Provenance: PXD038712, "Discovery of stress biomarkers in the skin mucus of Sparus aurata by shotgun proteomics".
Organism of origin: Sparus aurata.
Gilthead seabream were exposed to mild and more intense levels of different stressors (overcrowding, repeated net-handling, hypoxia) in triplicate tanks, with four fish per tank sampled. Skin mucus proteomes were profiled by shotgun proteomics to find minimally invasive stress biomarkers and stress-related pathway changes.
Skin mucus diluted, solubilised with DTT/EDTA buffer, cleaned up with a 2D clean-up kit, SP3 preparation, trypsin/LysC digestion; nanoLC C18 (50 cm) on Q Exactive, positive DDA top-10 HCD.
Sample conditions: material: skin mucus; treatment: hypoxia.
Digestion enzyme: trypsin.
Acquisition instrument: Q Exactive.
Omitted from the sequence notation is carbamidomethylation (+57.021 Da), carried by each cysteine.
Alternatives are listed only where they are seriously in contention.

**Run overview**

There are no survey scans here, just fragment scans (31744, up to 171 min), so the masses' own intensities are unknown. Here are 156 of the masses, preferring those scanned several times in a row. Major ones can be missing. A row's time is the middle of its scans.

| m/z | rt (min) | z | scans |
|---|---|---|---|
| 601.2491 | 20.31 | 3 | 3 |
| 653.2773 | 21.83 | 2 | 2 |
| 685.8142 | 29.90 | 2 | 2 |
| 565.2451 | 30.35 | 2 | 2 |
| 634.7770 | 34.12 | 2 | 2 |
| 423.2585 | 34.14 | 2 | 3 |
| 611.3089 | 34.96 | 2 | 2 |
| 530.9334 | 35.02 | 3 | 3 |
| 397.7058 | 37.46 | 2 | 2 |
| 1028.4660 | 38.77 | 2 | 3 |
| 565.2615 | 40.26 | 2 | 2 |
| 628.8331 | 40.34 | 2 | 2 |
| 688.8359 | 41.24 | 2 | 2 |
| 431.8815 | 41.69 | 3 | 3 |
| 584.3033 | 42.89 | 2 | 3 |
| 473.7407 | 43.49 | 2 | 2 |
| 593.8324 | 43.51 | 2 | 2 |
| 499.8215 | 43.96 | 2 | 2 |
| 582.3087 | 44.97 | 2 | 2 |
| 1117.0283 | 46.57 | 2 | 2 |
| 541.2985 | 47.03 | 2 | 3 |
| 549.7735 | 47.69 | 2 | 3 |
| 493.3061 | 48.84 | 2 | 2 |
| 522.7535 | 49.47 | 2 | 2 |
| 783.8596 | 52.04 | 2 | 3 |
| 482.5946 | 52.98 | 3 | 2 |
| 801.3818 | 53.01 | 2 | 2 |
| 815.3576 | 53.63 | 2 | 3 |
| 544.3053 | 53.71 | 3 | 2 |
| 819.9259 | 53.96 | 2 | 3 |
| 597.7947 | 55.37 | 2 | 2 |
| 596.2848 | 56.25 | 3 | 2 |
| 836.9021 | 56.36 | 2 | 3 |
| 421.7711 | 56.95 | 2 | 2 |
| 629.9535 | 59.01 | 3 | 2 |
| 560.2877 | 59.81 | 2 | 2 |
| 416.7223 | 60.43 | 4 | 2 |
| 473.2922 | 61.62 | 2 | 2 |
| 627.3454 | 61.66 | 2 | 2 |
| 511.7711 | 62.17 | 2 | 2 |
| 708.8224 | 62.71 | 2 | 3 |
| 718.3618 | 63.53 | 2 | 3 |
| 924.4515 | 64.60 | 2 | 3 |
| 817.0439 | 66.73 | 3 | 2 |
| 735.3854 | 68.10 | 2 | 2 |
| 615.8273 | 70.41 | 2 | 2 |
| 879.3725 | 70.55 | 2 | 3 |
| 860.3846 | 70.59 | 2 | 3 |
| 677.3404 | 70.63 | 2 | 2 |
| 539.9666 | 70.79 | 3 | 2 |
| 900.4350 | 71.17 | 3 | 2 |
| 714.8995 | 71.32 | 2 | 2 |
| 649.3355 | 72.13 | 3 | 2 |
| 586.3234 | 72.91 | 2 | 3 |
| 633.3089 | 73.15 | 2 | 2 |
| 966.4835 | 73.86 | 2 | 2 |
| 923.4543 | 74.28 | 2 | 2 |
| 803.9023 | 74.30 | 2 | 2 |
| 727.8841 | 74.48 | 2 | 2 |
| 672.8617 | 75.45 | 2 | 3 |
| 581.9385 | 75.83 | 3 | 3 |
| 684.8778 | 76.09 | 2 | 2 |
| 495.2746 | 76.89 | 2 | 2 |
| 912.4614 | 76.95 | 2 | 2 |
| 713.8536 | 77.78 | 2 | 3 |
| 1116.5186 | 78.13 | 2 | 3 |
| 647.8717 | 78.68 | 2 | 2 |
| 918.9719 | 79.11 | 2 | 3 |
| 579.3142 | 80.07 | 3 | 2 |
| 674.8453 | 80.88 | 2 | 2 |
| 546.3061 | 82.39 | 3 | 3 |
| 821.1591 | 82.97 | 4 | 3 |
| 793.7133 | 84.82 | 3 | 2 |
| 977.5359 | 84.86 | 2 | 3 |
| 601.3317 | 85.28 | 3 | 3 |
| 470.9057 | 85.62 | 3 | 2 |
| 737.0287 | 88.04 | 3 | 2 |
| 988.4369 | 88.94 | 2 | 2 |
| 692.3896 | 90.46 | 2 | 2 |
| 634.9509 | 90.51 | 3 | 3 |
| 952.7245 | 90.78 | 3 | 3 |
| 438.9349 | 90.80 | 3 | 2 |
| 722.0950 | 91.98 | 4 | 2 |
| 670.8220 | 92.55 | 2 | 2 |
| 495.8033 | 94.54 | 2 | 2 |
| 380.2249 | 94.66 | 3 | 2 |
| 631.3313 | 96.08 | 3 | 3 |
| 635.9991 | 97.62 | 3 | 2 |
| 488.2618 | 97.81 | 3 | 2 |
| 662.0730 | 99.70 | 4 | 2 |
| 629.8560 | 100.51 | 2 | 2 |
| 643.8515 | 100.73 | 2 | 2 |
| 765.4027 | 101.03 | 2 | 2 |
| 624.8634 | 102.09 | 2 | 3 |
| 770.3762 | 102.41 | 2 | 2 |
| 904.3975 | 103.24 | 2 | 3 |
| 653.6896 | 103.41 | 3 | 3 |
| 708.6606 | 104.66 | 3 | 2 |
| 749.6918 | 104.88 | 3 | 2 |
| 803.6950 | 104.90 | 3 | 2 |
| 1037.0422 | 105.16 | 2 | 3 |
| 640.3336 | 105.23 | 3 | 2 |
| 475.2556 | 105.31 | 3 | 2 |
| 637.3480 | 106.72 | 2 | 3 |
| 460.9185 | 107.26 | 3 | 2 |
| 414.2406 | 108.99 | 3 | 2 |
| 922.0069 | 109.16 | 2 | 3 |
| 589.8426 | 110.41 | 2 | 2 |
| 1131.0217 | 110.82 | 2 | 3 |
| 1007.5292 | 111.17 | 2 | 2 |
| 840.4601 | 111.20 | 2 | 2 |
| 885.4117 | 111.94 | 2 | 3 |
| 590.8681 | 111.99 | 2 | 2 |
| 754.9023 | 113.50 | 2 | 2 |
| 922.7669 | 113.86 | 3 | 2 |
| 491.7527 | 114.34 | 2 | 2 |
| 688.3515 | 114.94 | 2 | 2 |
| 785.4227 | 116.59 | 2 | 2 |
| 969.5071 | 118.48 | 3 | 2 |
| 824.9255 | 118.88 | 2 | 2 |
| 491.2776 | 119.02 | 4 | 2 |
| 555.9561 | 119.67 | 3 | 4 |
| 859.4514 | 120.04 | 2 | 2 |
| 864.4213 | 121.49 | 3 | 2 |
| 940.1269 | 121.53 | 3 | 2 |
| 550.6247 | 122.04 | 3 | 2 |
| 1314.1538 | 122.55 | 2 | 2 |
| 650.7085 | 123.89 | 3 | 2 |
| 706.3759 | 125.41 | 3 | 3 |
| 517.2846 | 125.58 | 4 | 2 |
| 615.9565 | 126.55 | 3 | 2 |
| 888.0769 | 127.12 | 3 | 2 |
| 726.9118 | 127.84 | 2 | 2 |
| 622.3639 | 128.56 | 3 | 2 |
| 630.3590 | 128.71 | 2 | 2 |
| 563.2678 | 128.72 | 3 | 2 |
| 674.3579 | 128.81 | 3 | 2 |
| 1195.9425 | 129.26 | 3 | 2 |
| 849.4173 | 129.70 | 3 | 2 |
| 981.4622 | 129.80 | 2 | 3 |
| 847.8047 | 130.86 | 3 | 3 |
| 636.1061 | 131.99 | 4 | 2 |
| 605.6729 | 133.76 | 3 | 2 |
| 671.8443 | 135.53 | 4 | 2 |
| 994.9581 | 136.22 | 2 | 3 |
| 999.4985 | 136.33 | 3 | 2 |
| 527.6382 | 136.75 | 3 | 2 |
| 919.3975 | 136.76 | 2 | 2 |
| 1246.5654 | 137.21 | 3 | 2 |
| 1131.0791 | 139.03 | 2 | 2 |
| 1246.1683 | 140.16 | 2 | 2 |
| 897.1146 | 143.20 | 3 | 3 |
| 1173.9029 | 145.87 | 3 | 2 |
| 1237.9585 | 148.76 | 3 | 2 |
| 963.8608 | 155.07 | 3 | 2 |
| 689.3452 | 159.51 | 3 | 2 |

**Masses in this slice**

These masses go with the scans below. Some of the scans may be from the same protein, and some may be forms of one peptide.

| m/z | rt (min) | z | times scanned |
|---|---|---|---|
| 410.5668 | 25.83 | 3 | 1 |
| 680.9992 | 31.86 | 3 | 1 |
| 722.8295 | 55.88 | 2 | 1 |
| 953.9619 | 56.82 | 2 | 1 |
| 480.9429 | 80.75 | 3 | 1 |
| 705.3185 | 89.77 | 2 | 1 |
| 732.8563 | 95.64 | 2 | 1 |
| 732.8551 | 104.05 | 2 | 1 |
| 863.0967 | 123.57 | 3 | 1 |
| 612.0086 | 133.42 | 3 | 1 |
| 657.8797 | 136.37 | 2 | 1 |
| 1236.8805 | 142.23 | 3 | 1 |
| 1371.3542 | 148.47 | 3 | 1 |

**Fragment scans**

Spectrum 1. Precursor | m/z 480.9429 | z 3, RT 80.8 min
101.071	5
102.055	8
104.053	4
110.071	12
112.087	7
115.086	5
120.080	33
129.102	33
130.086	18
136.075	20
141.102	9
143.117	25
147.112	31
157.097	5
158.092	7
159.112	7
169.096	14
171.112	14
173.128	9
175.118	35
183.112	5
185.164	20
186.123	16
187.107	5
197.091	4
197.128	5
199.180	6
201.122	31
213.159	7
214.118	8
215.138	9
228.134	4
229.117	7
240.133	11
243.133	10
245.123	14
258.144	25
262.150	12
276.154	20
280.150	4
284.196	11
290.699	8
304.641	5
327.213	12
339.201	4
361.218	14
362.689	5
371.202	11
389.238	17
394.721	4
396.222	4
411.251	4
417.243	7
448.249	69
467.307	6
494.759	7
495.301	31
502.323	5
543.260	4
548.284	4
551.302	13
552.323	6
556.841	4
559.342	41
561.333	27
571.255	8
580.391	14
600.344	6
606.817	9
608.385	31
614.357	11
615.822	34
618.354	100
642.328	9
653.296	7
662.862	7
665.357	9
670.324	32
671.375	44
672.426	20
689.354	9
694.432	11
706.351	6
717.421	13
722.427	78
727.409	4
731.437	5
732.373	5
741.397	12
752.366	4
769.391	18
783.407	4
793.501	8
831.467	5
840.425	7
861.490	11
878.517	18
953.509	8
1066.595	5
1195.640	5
Fragment annotation: 147.11 y1 +K, 276.15 y2 +E, 389.24 y3 +L, 502.32 y4 +L, 559.34 y5 +G, 672.43 y6 +L, 556.84 y10++, 614.36 y11++ +D, 671.38 y12++ +N, 214.12 b2 +VN, 670.32 b6, 769.39 b7 +V, 129.10 y1-H2O, 130.09 y1-NH3, 258.14 y2-H2O, 662.86 y12-NH3++, 197.09 b2-NH3, 653.30 b6-NH3, 752.37 b7-NH3, 186.12 a2, 642.33 a6, 741.40 a7, 284.20 int(LGL), 101.07 imm(Q), 102.06 imm(E), 112.09 imm(R-NH3)
Top hit: VNDRGQVLGLLEK
Conf.: almost certain
Protein: GTPase IMAP family member 9-like (LOC115594838, A0A671TQK0)

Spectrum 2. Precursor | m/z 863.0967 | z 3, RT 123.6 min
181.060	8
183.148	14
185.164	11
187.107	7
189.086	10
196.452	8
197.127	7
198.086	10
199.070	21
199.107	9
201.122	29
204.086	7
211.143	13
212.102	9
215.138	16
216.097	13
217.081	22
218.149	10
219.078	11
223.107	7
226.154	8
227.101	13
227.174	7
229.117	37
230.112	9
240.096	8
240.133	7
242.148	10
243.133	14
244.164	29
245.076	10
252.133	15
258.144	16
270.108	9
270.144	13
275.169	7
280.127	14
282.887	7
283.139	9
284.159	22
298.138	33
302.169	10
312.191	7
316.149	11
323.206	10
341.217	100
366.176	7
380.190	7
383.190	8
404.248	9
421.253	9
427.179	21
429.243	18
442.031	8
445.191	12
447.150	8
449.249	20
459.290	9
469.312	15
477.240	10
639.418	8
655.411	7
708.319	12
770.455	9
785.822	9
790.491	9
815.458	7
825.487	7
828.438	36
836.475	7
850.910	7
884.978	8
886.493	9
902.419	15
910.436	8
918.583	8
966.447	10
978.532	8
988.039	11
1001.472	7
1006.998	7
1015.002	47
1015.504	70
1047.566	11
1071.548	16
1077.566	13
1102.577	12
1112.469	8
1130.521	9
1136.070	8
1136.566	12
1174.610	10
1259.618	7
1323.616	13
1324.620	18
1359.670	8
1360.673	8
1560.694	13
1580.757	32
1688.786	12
Fragment annotation: none
Top hit: no confident match
Part of the spectrum fits: RPVPLNIKPIGEGQATSNTIDAASEANLEALQK (4+), giving 275.17 y2, 459.29 y4, 790.49 b7, 815.46 y7, 886.49 y8, 918.58 b8, 1102.58 y10, 1359.67 y13

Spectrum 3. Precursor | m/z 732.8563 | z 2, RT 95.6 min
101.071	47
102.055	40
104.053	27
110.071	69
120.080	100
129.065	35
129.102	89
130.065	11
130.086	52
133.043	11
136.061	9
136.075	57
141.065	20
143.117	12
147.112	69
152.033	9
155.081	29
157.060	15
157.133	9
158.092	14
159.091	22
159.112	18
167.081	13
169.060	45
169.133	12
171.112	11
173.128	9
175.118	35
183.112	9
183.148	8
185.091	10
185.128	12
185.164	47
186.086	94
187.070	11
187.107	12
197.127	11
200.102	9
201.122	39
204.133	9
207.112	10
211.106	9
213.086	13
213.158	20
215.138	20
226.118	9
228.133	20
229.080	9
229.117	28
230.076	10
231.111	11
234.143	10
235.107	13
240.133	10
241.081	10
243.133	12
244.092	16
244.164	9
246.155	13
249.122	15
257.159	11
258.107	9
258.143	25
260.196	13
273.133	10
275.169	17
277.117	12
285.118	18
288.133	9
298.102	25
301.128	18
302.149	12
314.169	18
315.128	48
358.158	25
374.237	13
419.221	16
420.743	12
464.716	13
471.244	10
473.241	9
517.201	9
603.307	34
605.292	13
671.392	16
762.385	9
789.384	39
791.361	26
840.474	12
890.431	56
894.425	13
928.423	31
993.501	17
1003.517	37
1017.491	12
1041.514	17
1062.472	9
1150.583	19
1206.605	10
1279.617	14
Fragment annotation: 147.11 y1 +K, 275.17 y2 +Q, 374.24 y3 +V, 603.31 y5 +ND, 789.38 y6 +W, 890.43 y7 +T, 1003.52 y8 +L, 1150.58 y9 +F, 1279.62 y10 +E, 186.09 b2 +GQ, 315.13 b3 +E, 129.10 y1-H2O, 130.09 y1-NH3, 257.16 y2-H2O, 258.14 y2-NH3, 169.06 b2-NH3, 298.10 b3-NH3, 158.09 a2, 517.20 int(TWND), 101.07 imm(Q), 102.06 imm(E), 120.08 imm(F), 159.09 imm(W)
Top hit: GQEFLTWNDVQK
Conf.: almost certain
Protein: IQ motif containing GTPase activating protein 2 (IQGAP2, A0A671TM12)

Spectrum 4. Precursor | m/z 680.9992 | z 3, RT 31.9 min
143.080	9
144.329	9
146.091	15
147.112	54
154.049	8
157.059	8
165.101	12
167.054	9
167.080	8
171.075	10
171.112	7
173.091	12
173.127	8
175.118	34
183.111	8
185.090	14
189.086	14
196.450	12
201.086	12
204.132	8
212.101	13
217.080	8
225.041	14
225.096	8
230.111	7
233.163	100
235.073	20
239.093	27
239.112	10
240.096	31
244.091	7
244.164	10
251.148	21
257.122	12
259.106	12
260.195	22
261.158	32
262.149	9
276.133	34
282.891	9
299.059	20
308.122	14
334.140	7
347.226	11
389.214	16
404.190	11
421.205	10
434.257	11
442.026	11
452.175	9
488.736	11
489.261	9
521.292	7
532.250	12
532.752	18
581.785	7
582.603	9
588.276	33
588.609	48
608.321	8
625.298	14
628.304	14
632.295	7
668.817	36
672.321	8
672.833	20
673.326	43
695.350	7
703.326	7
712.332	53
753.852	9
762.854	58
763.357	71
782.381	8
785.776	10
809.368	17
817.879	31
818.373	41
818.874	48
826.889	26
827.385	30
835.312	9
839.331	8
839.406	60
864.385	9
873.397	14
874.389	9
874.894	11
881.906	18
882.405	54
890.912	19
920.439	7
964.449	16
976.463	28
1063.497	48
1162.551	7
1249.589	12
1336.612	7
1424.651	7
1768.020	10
Fragment annotation: 147.11 y1 +K, 260.20 y2 +L, 347.23 y3 +S, 434.26 y4 +S, 521.29 y5 +S, 608.32 y6 +S, 695.35 y7 +S, 782.38 y8 +S, 839.41 y9 +G, 976.46 y10 +H, 488.74 y10++, 1063.50 y11 +S, 532.25 y11++, 1162.55 y12 +V, 581.79 y12++, 1249.59 y13 +S, 625.30 y13++, 1336.61 y14 +S, 668.82 y14++, 712.33 y15++ +S, 762.85 y16++ +T, 826.89 y17++ +Q, 890.91 y18++ +Q, 964.45 y19++ +F, 261.16 b2 +IF, 389.21 b3 +Q, 703.33 y15-H2O++, 753.85 y16-H2O++, 817.88 y17-H2O++, 818.37 y17-NH3++, 881.91 y18-H2O++, 233.16 a2, 171.08 int(TS-H2O), 189.09 int(TS), 212.10 int(QT-H2O), 225.10 int(SH), 230.11 int(QT), 257.12 int(QQ), 276.13 int(FQ), 404.19 int(FQQ), 763.36 y16++ isotope, 818.87 y17-NH3++ isotope, 827.39 y17++ isotope
Top hit: IFQQTSSSVSHGSSSSSSLK
Conf.: almost certain
Protein: GATA-type domain-containing protein (LOC115572924, A0A671WUK5)

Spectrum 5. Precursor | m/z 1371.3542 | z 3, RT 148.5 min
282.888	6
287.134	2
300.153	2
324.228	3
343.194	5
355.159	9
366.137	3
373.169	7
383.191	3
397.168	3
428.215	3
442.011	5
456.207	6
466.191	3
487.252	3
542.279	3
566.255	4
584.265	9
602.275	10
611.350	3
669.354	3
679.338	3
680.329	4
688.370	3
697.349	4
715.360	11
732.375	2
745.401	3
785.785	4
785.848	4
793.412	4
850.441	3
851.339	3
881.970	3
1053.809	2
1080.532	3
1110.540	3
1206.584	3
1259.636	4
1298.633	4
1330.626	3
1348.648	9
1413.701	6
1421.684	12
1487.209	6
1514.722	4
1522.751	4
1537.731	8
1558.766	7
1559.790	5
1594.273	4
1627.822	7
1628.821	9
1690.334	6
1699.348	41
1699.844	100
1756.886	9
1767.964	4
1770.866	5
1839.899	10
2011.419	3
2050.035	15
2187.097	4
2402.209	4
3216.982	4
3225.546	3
Fragment annotation: none
Top hit: unknown

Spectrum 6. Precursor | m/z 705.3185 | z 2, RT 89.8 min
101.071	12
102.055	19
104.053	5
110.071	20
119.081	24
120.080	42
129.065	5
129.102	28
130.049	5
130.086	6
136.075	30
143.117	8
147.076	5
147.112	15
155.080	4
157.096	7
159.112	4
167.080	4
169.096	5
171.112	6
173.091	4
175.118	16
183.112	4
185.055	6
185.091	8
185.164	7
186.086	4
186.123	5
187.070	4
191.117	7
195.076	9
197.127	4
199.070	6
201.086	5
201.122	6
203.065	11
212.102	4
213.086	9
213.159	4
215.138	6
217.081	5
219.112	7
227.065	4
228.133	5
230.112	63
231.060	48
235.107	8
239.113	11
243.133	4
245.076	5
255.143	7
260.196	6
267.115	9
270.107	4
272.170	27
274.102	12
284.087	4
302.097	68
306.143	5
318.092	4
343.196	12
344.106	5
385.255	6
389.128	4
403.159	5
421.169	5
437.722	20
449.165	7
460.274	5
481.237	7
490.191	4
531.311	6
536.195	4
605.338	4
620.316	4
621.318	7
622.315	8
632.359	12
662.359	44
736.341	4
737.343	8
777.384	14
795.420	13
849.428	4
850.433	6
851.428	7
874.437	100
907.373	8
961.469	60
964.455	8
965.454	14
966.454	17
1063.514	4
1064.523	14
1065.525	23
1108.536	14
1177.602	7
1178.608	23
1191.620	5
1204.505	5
Fragment annotation: 175.12 y1 +R, 272.17 y2 +P, 385.26 y3 +I, 605.34 y5 +GY, 662.36 y6 +G, 777.38 y7 +D, 874.44 y8 +P, 437.72 y8++, 961.47 y9 +S, 481.24 y9++, 1108.54 y10 +F, 231.06 b2 +DD, 302.10 b3 +A, 449.17 b4 +F, 536.20 b5 +S, 255.14 y2-NH3, 284.09 b3-H2O, 203.07 a2, 274.10 a3, 421.17 a4, 157.10 int(SP-CO), 167.08 int(SP-H2O), 185.09 int(SP), 187.07 int(DA), 191.12 int(AF-CO), 213.09 int(PD), 219.11 int(AF), 235.11 int(FS), 270.11 int(PDG), 306.14 int(AFS), 490.19 int(PDGGY), 120.08 imm(F), 136.08 imm(Y)
Top hit: DDAFSPDGGYIPR
Conf.: almost certain
Protein: Thioredoxin domain-containing protein 12 (TXNDC12, A0A671VC81)
Apparently also in the isolation window: EDAEELHTPAEVYTAAELK (3+), giving 147.11 y1, 245.08 b2, 260.20 y2, 460.27 y4, 531.31 y5, 632.36 y6, 795.42 y7, 1191.62 y11

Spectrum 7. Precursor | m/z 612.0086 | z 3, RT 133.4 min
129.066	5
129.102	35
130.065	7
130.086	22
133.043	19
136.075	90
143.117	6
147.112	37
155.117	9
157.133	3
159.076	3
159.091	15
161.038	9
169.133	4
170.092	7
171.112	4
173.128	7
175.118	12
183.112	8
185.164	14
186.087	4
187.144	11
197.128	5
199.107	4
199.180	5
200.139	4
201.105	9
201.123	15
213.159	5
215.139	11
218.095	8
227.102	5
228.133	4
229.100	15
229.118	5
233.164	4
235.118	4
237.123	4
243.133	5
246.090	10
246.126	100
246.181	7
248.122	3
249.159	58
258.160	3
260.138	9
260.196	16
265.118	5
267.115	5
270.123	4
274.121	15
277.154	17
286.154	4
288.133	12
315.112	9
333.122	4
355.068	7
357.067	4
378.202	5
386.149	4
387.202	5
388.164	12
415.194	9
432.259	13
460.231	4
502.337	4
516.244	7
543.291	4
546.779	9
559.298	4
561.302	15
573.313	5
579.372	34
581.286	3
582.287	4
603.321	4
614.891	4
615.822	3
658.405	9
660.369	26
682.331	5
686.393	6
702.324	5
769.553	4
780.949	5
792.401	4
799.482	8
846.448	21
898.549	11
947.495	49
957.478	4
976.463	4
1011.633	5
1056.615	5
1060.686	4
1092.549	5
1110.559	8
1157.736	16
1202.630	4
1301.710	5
Fragment annotation: 147.11 y1 +K, 260.20 y2 +I, 769.55 y7, 502.34 y9++ +PH, 1060.69 y10 +G, 1157.74 y11 +P, 579.37 y11++, 614.89 y12++ +A, 658.41 y13++ +S, 780.95 y15++ +NM, 274.12 b2 +CI, 388.16 b3 +N, 129.10 y1-H2O, 130.09 y1-NH3, 133.04 a1, 246.13 a2, 315.11 int(NMS-H2O), 333.12 int(NMS), 460.23 int(PGPHA), 573.31 int(PGPHAI)
Top hit: CINMSAPGPHAILLVIK
Conf.: almost certain
Protein: GTPase IMAP family member 9-like (LOC115594838, A0A671TQK0)

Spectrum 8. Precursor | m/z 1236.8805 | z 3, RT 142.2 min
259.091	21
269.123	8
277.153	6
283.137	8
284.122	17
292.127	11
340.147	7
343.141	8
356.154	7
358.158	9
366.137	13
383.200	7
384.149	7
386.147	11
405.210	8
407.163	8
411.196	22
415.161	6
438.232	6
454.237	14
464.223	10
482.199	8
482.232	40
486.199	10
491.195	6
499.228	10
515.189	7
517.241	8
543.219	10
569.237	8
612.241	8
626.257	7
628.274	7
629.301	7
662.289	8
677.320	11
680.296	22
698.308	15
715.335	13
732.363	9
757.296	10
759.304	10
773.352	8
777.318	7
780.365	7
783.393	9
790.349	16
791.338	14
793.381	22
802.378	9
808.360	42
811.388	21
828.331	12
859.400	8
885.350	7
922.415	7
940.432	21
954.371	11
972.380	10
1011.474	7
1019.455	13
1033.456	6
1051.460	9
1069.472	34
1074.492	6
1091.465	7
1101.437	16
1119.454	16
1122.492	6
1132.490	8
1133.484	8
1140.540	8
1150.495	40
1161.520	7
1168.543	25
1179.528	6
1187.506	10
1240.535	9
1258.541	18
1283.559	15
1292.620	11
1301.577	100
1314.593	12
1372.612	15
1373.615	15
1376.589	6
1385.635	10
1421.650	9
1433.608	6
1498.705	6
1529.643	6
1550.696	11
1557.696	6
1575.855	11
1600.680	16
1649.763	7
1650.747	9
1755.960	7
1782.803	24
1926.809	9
Fragment annotation: none
Top hit: unknown

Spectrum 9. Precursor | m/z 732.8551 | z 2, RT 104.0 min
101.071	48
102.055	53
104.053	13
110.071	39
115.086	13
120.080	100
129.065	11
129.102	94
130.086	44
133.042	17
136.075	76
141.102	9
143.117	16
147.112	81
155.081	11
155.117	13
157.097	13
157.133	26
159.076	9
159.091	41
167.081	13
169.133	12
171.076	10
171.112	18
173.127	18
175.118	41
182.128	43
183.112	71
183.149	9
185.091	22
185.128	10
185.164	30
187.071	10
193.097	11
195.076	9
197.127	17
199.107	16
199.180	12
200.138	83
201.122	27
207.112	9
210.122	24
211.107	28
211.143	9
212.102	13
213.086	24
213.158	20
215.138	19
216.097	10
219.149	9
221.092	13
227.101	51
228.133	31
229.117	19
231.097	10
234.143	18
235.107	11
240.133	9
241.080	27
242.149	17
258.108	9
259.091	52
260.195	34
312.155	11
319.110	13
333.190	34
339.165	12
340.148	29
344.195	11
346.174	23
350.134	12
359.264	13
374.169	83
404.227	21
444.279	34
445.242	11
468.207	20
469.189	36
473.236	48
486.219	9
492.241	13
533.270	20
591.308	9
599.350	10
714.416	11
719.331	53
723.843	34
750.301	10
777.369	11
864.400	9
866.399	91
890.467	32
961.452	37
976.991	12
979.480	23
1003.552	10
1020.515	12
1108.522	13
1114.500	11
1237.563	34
Fragment annotation: 147.11 y1 +K, 333.19 y2 +W, 404.23 y3 +A, 533.27 y4 +E, 719.33 y6 +GE, 866.40 y7 +F, 979.48 y8 +I, 1108.52 y9 +E, 1237.56 y10 +E, 228.13 b2 +QV, 486.22 b4 +EE, 129.10 y1-H2O, 130.09 y1-NH3, 210.12 b2-H2O, 211.11 b2-NH3, 339.17 b3-H2O, 340.15 b3-NH3, 468.21 b4-H2O, 469.19 b4-NH3, 1114.50 b10-H2O, 101.07 a1, 200.14 a2, 723.84 precursor-H2O++, 102.06 imm(E), 120.08 imm(F), 159.09 imm(W)
Top hit: QVEEIFGEEAWK
Conf.: almost certain
Protein: GTPase IMAP family member 9-like (LOC115594838, A0A671TQK0)

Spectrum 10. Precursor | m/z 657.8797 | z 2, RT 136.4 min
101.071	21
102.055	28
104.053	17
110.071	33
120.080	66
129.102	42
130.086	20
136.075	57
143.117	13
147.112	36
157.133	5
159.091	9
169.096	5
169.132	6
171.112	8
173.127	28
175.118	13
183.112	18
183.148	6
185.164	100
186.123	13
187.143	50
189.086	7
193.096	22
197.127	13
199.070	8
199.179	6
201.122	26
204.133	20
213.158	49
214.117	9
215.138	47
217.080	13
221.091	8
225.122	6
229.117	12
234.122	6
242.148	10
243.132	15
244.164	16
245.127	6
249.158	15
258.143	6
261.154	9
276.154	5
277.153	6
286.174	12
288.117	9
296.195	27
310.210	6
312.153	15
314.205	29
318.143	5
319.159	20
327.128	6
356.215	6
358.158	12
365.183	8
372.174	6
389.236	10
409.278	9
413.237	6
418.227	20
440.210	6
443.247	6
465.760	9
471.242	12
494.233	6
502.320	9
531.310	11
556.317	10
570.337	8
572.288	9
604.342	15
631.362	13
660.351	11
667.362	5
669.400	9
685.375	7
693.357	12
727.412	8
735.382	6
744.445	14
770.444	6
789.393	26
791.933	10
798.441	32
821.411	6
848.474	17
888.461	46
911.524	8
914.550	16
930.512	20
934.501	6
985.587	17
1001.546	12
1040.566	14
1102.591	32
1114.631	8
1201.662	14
Fragment annotation: 147.11 y1 +K, 276.15 y2 +E, 389.24 y3 +L, 502.32 y4 +I, 631.36 y5 +E, 744.45 y6 +I, 914.55 y8 +GL, 985.59 y9 +A, 1114.63 y10 +E, 1201.66 y11 +S, 201.12 b2 +IS, 129.10 y1-H2O, 130.09 y1-NH3, 258.14 y2-H2O, 727.41 y6-NH3, 183.11 b2-H2O, 312.15 b3-H2O, 440.21 b5-H2O, 173.13 a2, 102.06 imm(E)
Top hit: ISEAGLIEILEK
Conf.: almost certain
Protein: Programmed cell death protein 5 (PDCD5, A0A671UWB4)

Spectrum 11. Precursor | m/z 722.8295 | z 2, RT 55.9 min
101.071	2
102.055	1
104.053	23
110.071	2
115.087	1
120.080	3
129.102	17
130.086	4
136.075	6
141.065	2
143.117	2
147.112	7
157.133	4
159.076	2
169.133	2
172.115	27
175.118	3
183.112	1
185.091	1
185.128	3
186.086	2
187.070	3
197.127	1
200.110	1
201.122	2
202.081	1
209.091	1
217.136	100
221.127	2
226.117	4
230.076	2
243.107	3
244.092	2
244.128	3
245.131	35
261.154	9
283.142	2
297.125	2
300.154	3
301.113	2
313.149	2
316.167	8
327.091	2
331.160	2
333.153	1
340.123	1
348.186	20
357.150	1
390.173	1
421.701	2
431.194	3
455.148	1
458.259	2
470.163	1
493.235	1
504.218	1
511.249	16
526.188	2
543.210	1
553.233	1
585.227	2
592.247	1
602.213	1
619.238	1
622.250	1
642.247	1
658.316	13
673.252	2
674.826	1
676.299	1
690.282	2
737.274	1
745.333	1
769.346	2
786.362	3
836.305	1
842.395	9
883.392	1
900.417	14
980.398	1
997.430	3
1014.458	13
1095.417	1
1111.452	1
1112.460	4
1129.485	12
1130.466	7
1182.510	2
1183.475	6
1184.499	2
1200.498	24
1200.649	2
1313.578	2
Fragment annotation: 147.11 y1 +K, 261.15 y2 +N, 348.19 y3 +S, 511.25 y4 +Y, 658.32 y5 +F, 900.42 y8 +GGQ, 1014.46 y9 +N, 1129.49 y10 +D, 245.13 b2 +ML, 316.17 b3 +A, 431.19 b4 +D, 1184.50 b11, 129.10 y1-H2O, 130.09 y1-NH3, 244.13 y2-NH3, 331.16 y3-NH3, 493.24 y4-H2O, 769.35 y6-NH3, 883.39 y8-NH3, 997.43 y9-NH3, 1112.46 y10-NH3, 1182.51 y11-H2O, 592.25 y11-NH3++, 585.23 b6-NH3, 642.25 b7-NH3, 217.14 a2, 157.13 int(LA-CO), 159.08 int(AD-CO), 185.13 int(LA), 186.09 int(GQ), 187.07 int(AD), 202.08 int(SN), 230.08 int(DN), 243.11 int(GGQ), 300.15 int(LAD), 301.11 int(ADN), 333.15 int(GQF), 357.15 int(NGGQ), 390.17 int(GGQF), 101.07 imm(Q), 104.05 imm(M), 120.08 imm(F), 136.08 imm(Y)
Top hit: MLADNGGQFYSNK
Conf.: almost certain
Protein: GTPase IMAP family member 9-like (LOC115594838, A0A671TQK0)

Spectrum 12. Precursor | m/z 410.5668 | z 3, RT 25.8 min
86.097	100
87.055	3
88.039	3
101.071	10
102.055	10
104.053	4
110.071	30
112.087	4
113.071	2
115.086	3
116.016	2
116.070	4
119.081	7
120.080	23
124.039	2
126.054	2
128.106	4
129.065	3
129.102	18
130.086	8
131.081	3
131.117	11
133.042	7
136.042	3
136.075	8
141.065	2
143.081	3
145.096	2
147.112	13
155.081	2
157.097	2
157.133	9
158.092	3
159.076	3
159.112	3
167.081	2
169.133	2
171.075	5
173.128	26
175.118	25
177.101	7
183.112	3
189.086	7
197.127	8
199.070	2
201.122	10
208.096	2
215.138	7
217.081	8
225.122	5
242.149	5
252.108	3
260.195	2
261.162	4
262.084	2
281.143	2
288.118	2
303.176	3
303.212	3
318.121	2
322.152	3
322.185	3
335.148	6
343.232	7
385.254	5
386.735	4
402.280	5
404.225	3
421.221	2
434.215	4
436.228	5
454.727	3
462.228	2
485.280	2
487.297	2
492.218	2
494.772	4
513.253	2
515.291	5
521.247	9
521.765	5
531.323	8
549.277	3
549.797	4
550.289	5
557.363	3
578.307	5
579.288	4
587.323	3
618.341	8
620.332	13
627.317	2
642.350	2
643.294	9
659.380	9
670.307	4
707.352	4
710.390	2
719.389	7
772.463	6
Fragment annotation: 175.12 y1 +R, 303.21 y2 +K, 402.28 y3 +V, 531.32 y4 +E, 659.38 y5 +Q, 772.46 y6 +L, 386.74 y6++, 494.77 y8++ +SE, 242.15 b2 +LQ, 158.09 y1-NH3, 385.25 y3-NH3, 642.35 y5-NH3, 549.80 y9-H2O++, 550.29 y9-NH3++, 225.12 b2-NH3, 86.10 imm(L/I), 101.07 imm(Q), 102.06 imm(E), 112.09 imm(R-NH3)
Top hit: LQSELQEVKR
Conf.: almost certain
Protein: GTPase IMAP family member 9-like (LOC115594838, A0A671TQK0)

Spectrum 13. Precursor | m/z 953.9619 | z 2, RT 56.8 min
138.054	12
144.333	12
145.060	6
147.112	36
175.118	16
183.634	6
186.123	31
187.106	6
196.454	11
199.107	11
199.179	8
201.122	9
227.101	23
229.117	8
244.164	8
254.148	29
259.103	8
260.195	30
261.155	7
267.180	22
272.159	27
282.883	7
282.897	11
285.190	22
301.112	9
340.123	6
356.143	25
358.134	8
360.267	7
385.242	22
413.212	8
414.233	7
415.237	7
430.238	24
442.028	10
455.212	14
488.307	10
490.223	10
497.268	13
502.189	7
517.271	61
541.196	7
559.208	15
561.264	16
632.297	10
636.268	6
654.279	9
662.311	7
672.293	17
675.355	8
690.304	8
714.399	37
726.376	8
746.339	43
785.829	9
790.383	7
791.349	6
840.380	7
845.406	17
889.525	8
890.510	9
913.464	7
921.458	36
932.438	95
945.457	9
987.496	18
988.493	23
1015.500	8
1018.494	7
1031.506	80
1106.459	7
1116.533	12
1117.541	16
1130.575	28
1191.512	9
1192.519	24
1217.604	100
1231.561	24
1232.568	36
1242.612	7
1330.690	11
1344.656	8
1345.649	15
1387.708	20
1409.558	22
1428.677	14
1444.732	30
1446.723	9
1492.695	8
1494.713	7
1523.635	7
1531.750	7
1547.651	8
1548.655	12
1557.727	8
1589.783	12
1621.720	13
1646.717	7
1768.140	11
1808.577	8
Fragment annotation: 175.12 y1 +R, 430.24 y4 +PAS, 517.27 y5 +S, 632.30 y6 +D, 746.34 y7 +N, 845.41 y8 +V, 932.44 y9 +S, 1031.51 y10 +V, 1130.58 y11 +V, 1217.60 y12 +S, 1330.69 y13 +I, 1387.71 y14 +G, 1444.73 y15 +G, 1531.75 y16 +S, 145.06 b2 +GS, 690.30 b9, 413.21 y4-NH3, 301.11 b4-H2O, 358.13 b5-H2O, 502.19 b7-H2O, 559.21 b8-H2O, 672.29 b9-H2O, 662.31 a9, 259.10 int(GSGG), 385.24 int(VVSV)
Top hit: GSSSGSGGISVVSVNDSPASR
Conf.: almost certain
Protein: GATA-type domain-containing protein (LOC115572924, A0A671WUK5)

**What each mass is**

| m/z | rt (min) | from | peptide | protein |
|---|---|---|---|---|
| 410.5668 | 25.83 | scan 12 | LQSELQEVKR | GTPase IMAP family member 9-like (A0A671TQK0) |
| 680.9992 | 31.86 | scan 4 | IFQQTSSSVSHGSSSSSSLK | GATA-type domain-containing protein (A0A671WUK5) |
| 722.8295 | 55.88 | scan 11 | MLADNGGQFYSNK | GTPase IMAP family member 9-like (A0A671TQK0) |
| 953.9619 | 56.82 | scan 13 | GSSSGSGGISVVSVNDSPASR | GATA-type domain-containing protein (A0A671WUK5) |
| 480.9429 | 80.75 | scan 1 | VNDRGQVLGLLEK | GTPase IMAP family member 9-like (A0A671TQK0) |
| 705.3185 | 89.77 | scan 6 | DDAFSPDGGYIPR | TXNDC12 |
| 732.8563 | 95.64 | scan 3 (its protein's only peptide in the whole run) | GQEFLTWNDVQK | IQGAP2 (rests on one peptide) |
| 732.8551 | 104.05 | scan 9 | QVEEIFGEEAWK | GTPase IMAP family member 9-like (A0A671TQK0) |
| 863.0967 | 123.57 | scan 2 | no label | - |
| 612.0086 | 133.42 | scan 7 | CINMSAPGPHAILLVIK | GTPase IMAP family member 9-like (A0A671TQK0) |
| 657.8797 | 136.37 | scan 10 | ISEAGLIEILEK | PDCD5 |
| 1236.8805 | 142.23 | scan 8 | no label | - |
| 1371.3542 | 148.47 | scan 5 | no label | - |

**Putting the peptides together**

- Scans 1, 7, 9, 11 and 12: 5 peptides of GTPase IMAP family member 9-like (LOC115594838, A0A671TQK0). These scans cover residues 103-119, 133-144, 190-202, 206-218 and 271-280 of its 315 residues.
- Scans 4 and 13: 2 peptides of GATA-type domain-containing protein (LOC115572924, A0A671WUK5). These scans cover residues 391-411 and 547-566 of its 736 residues.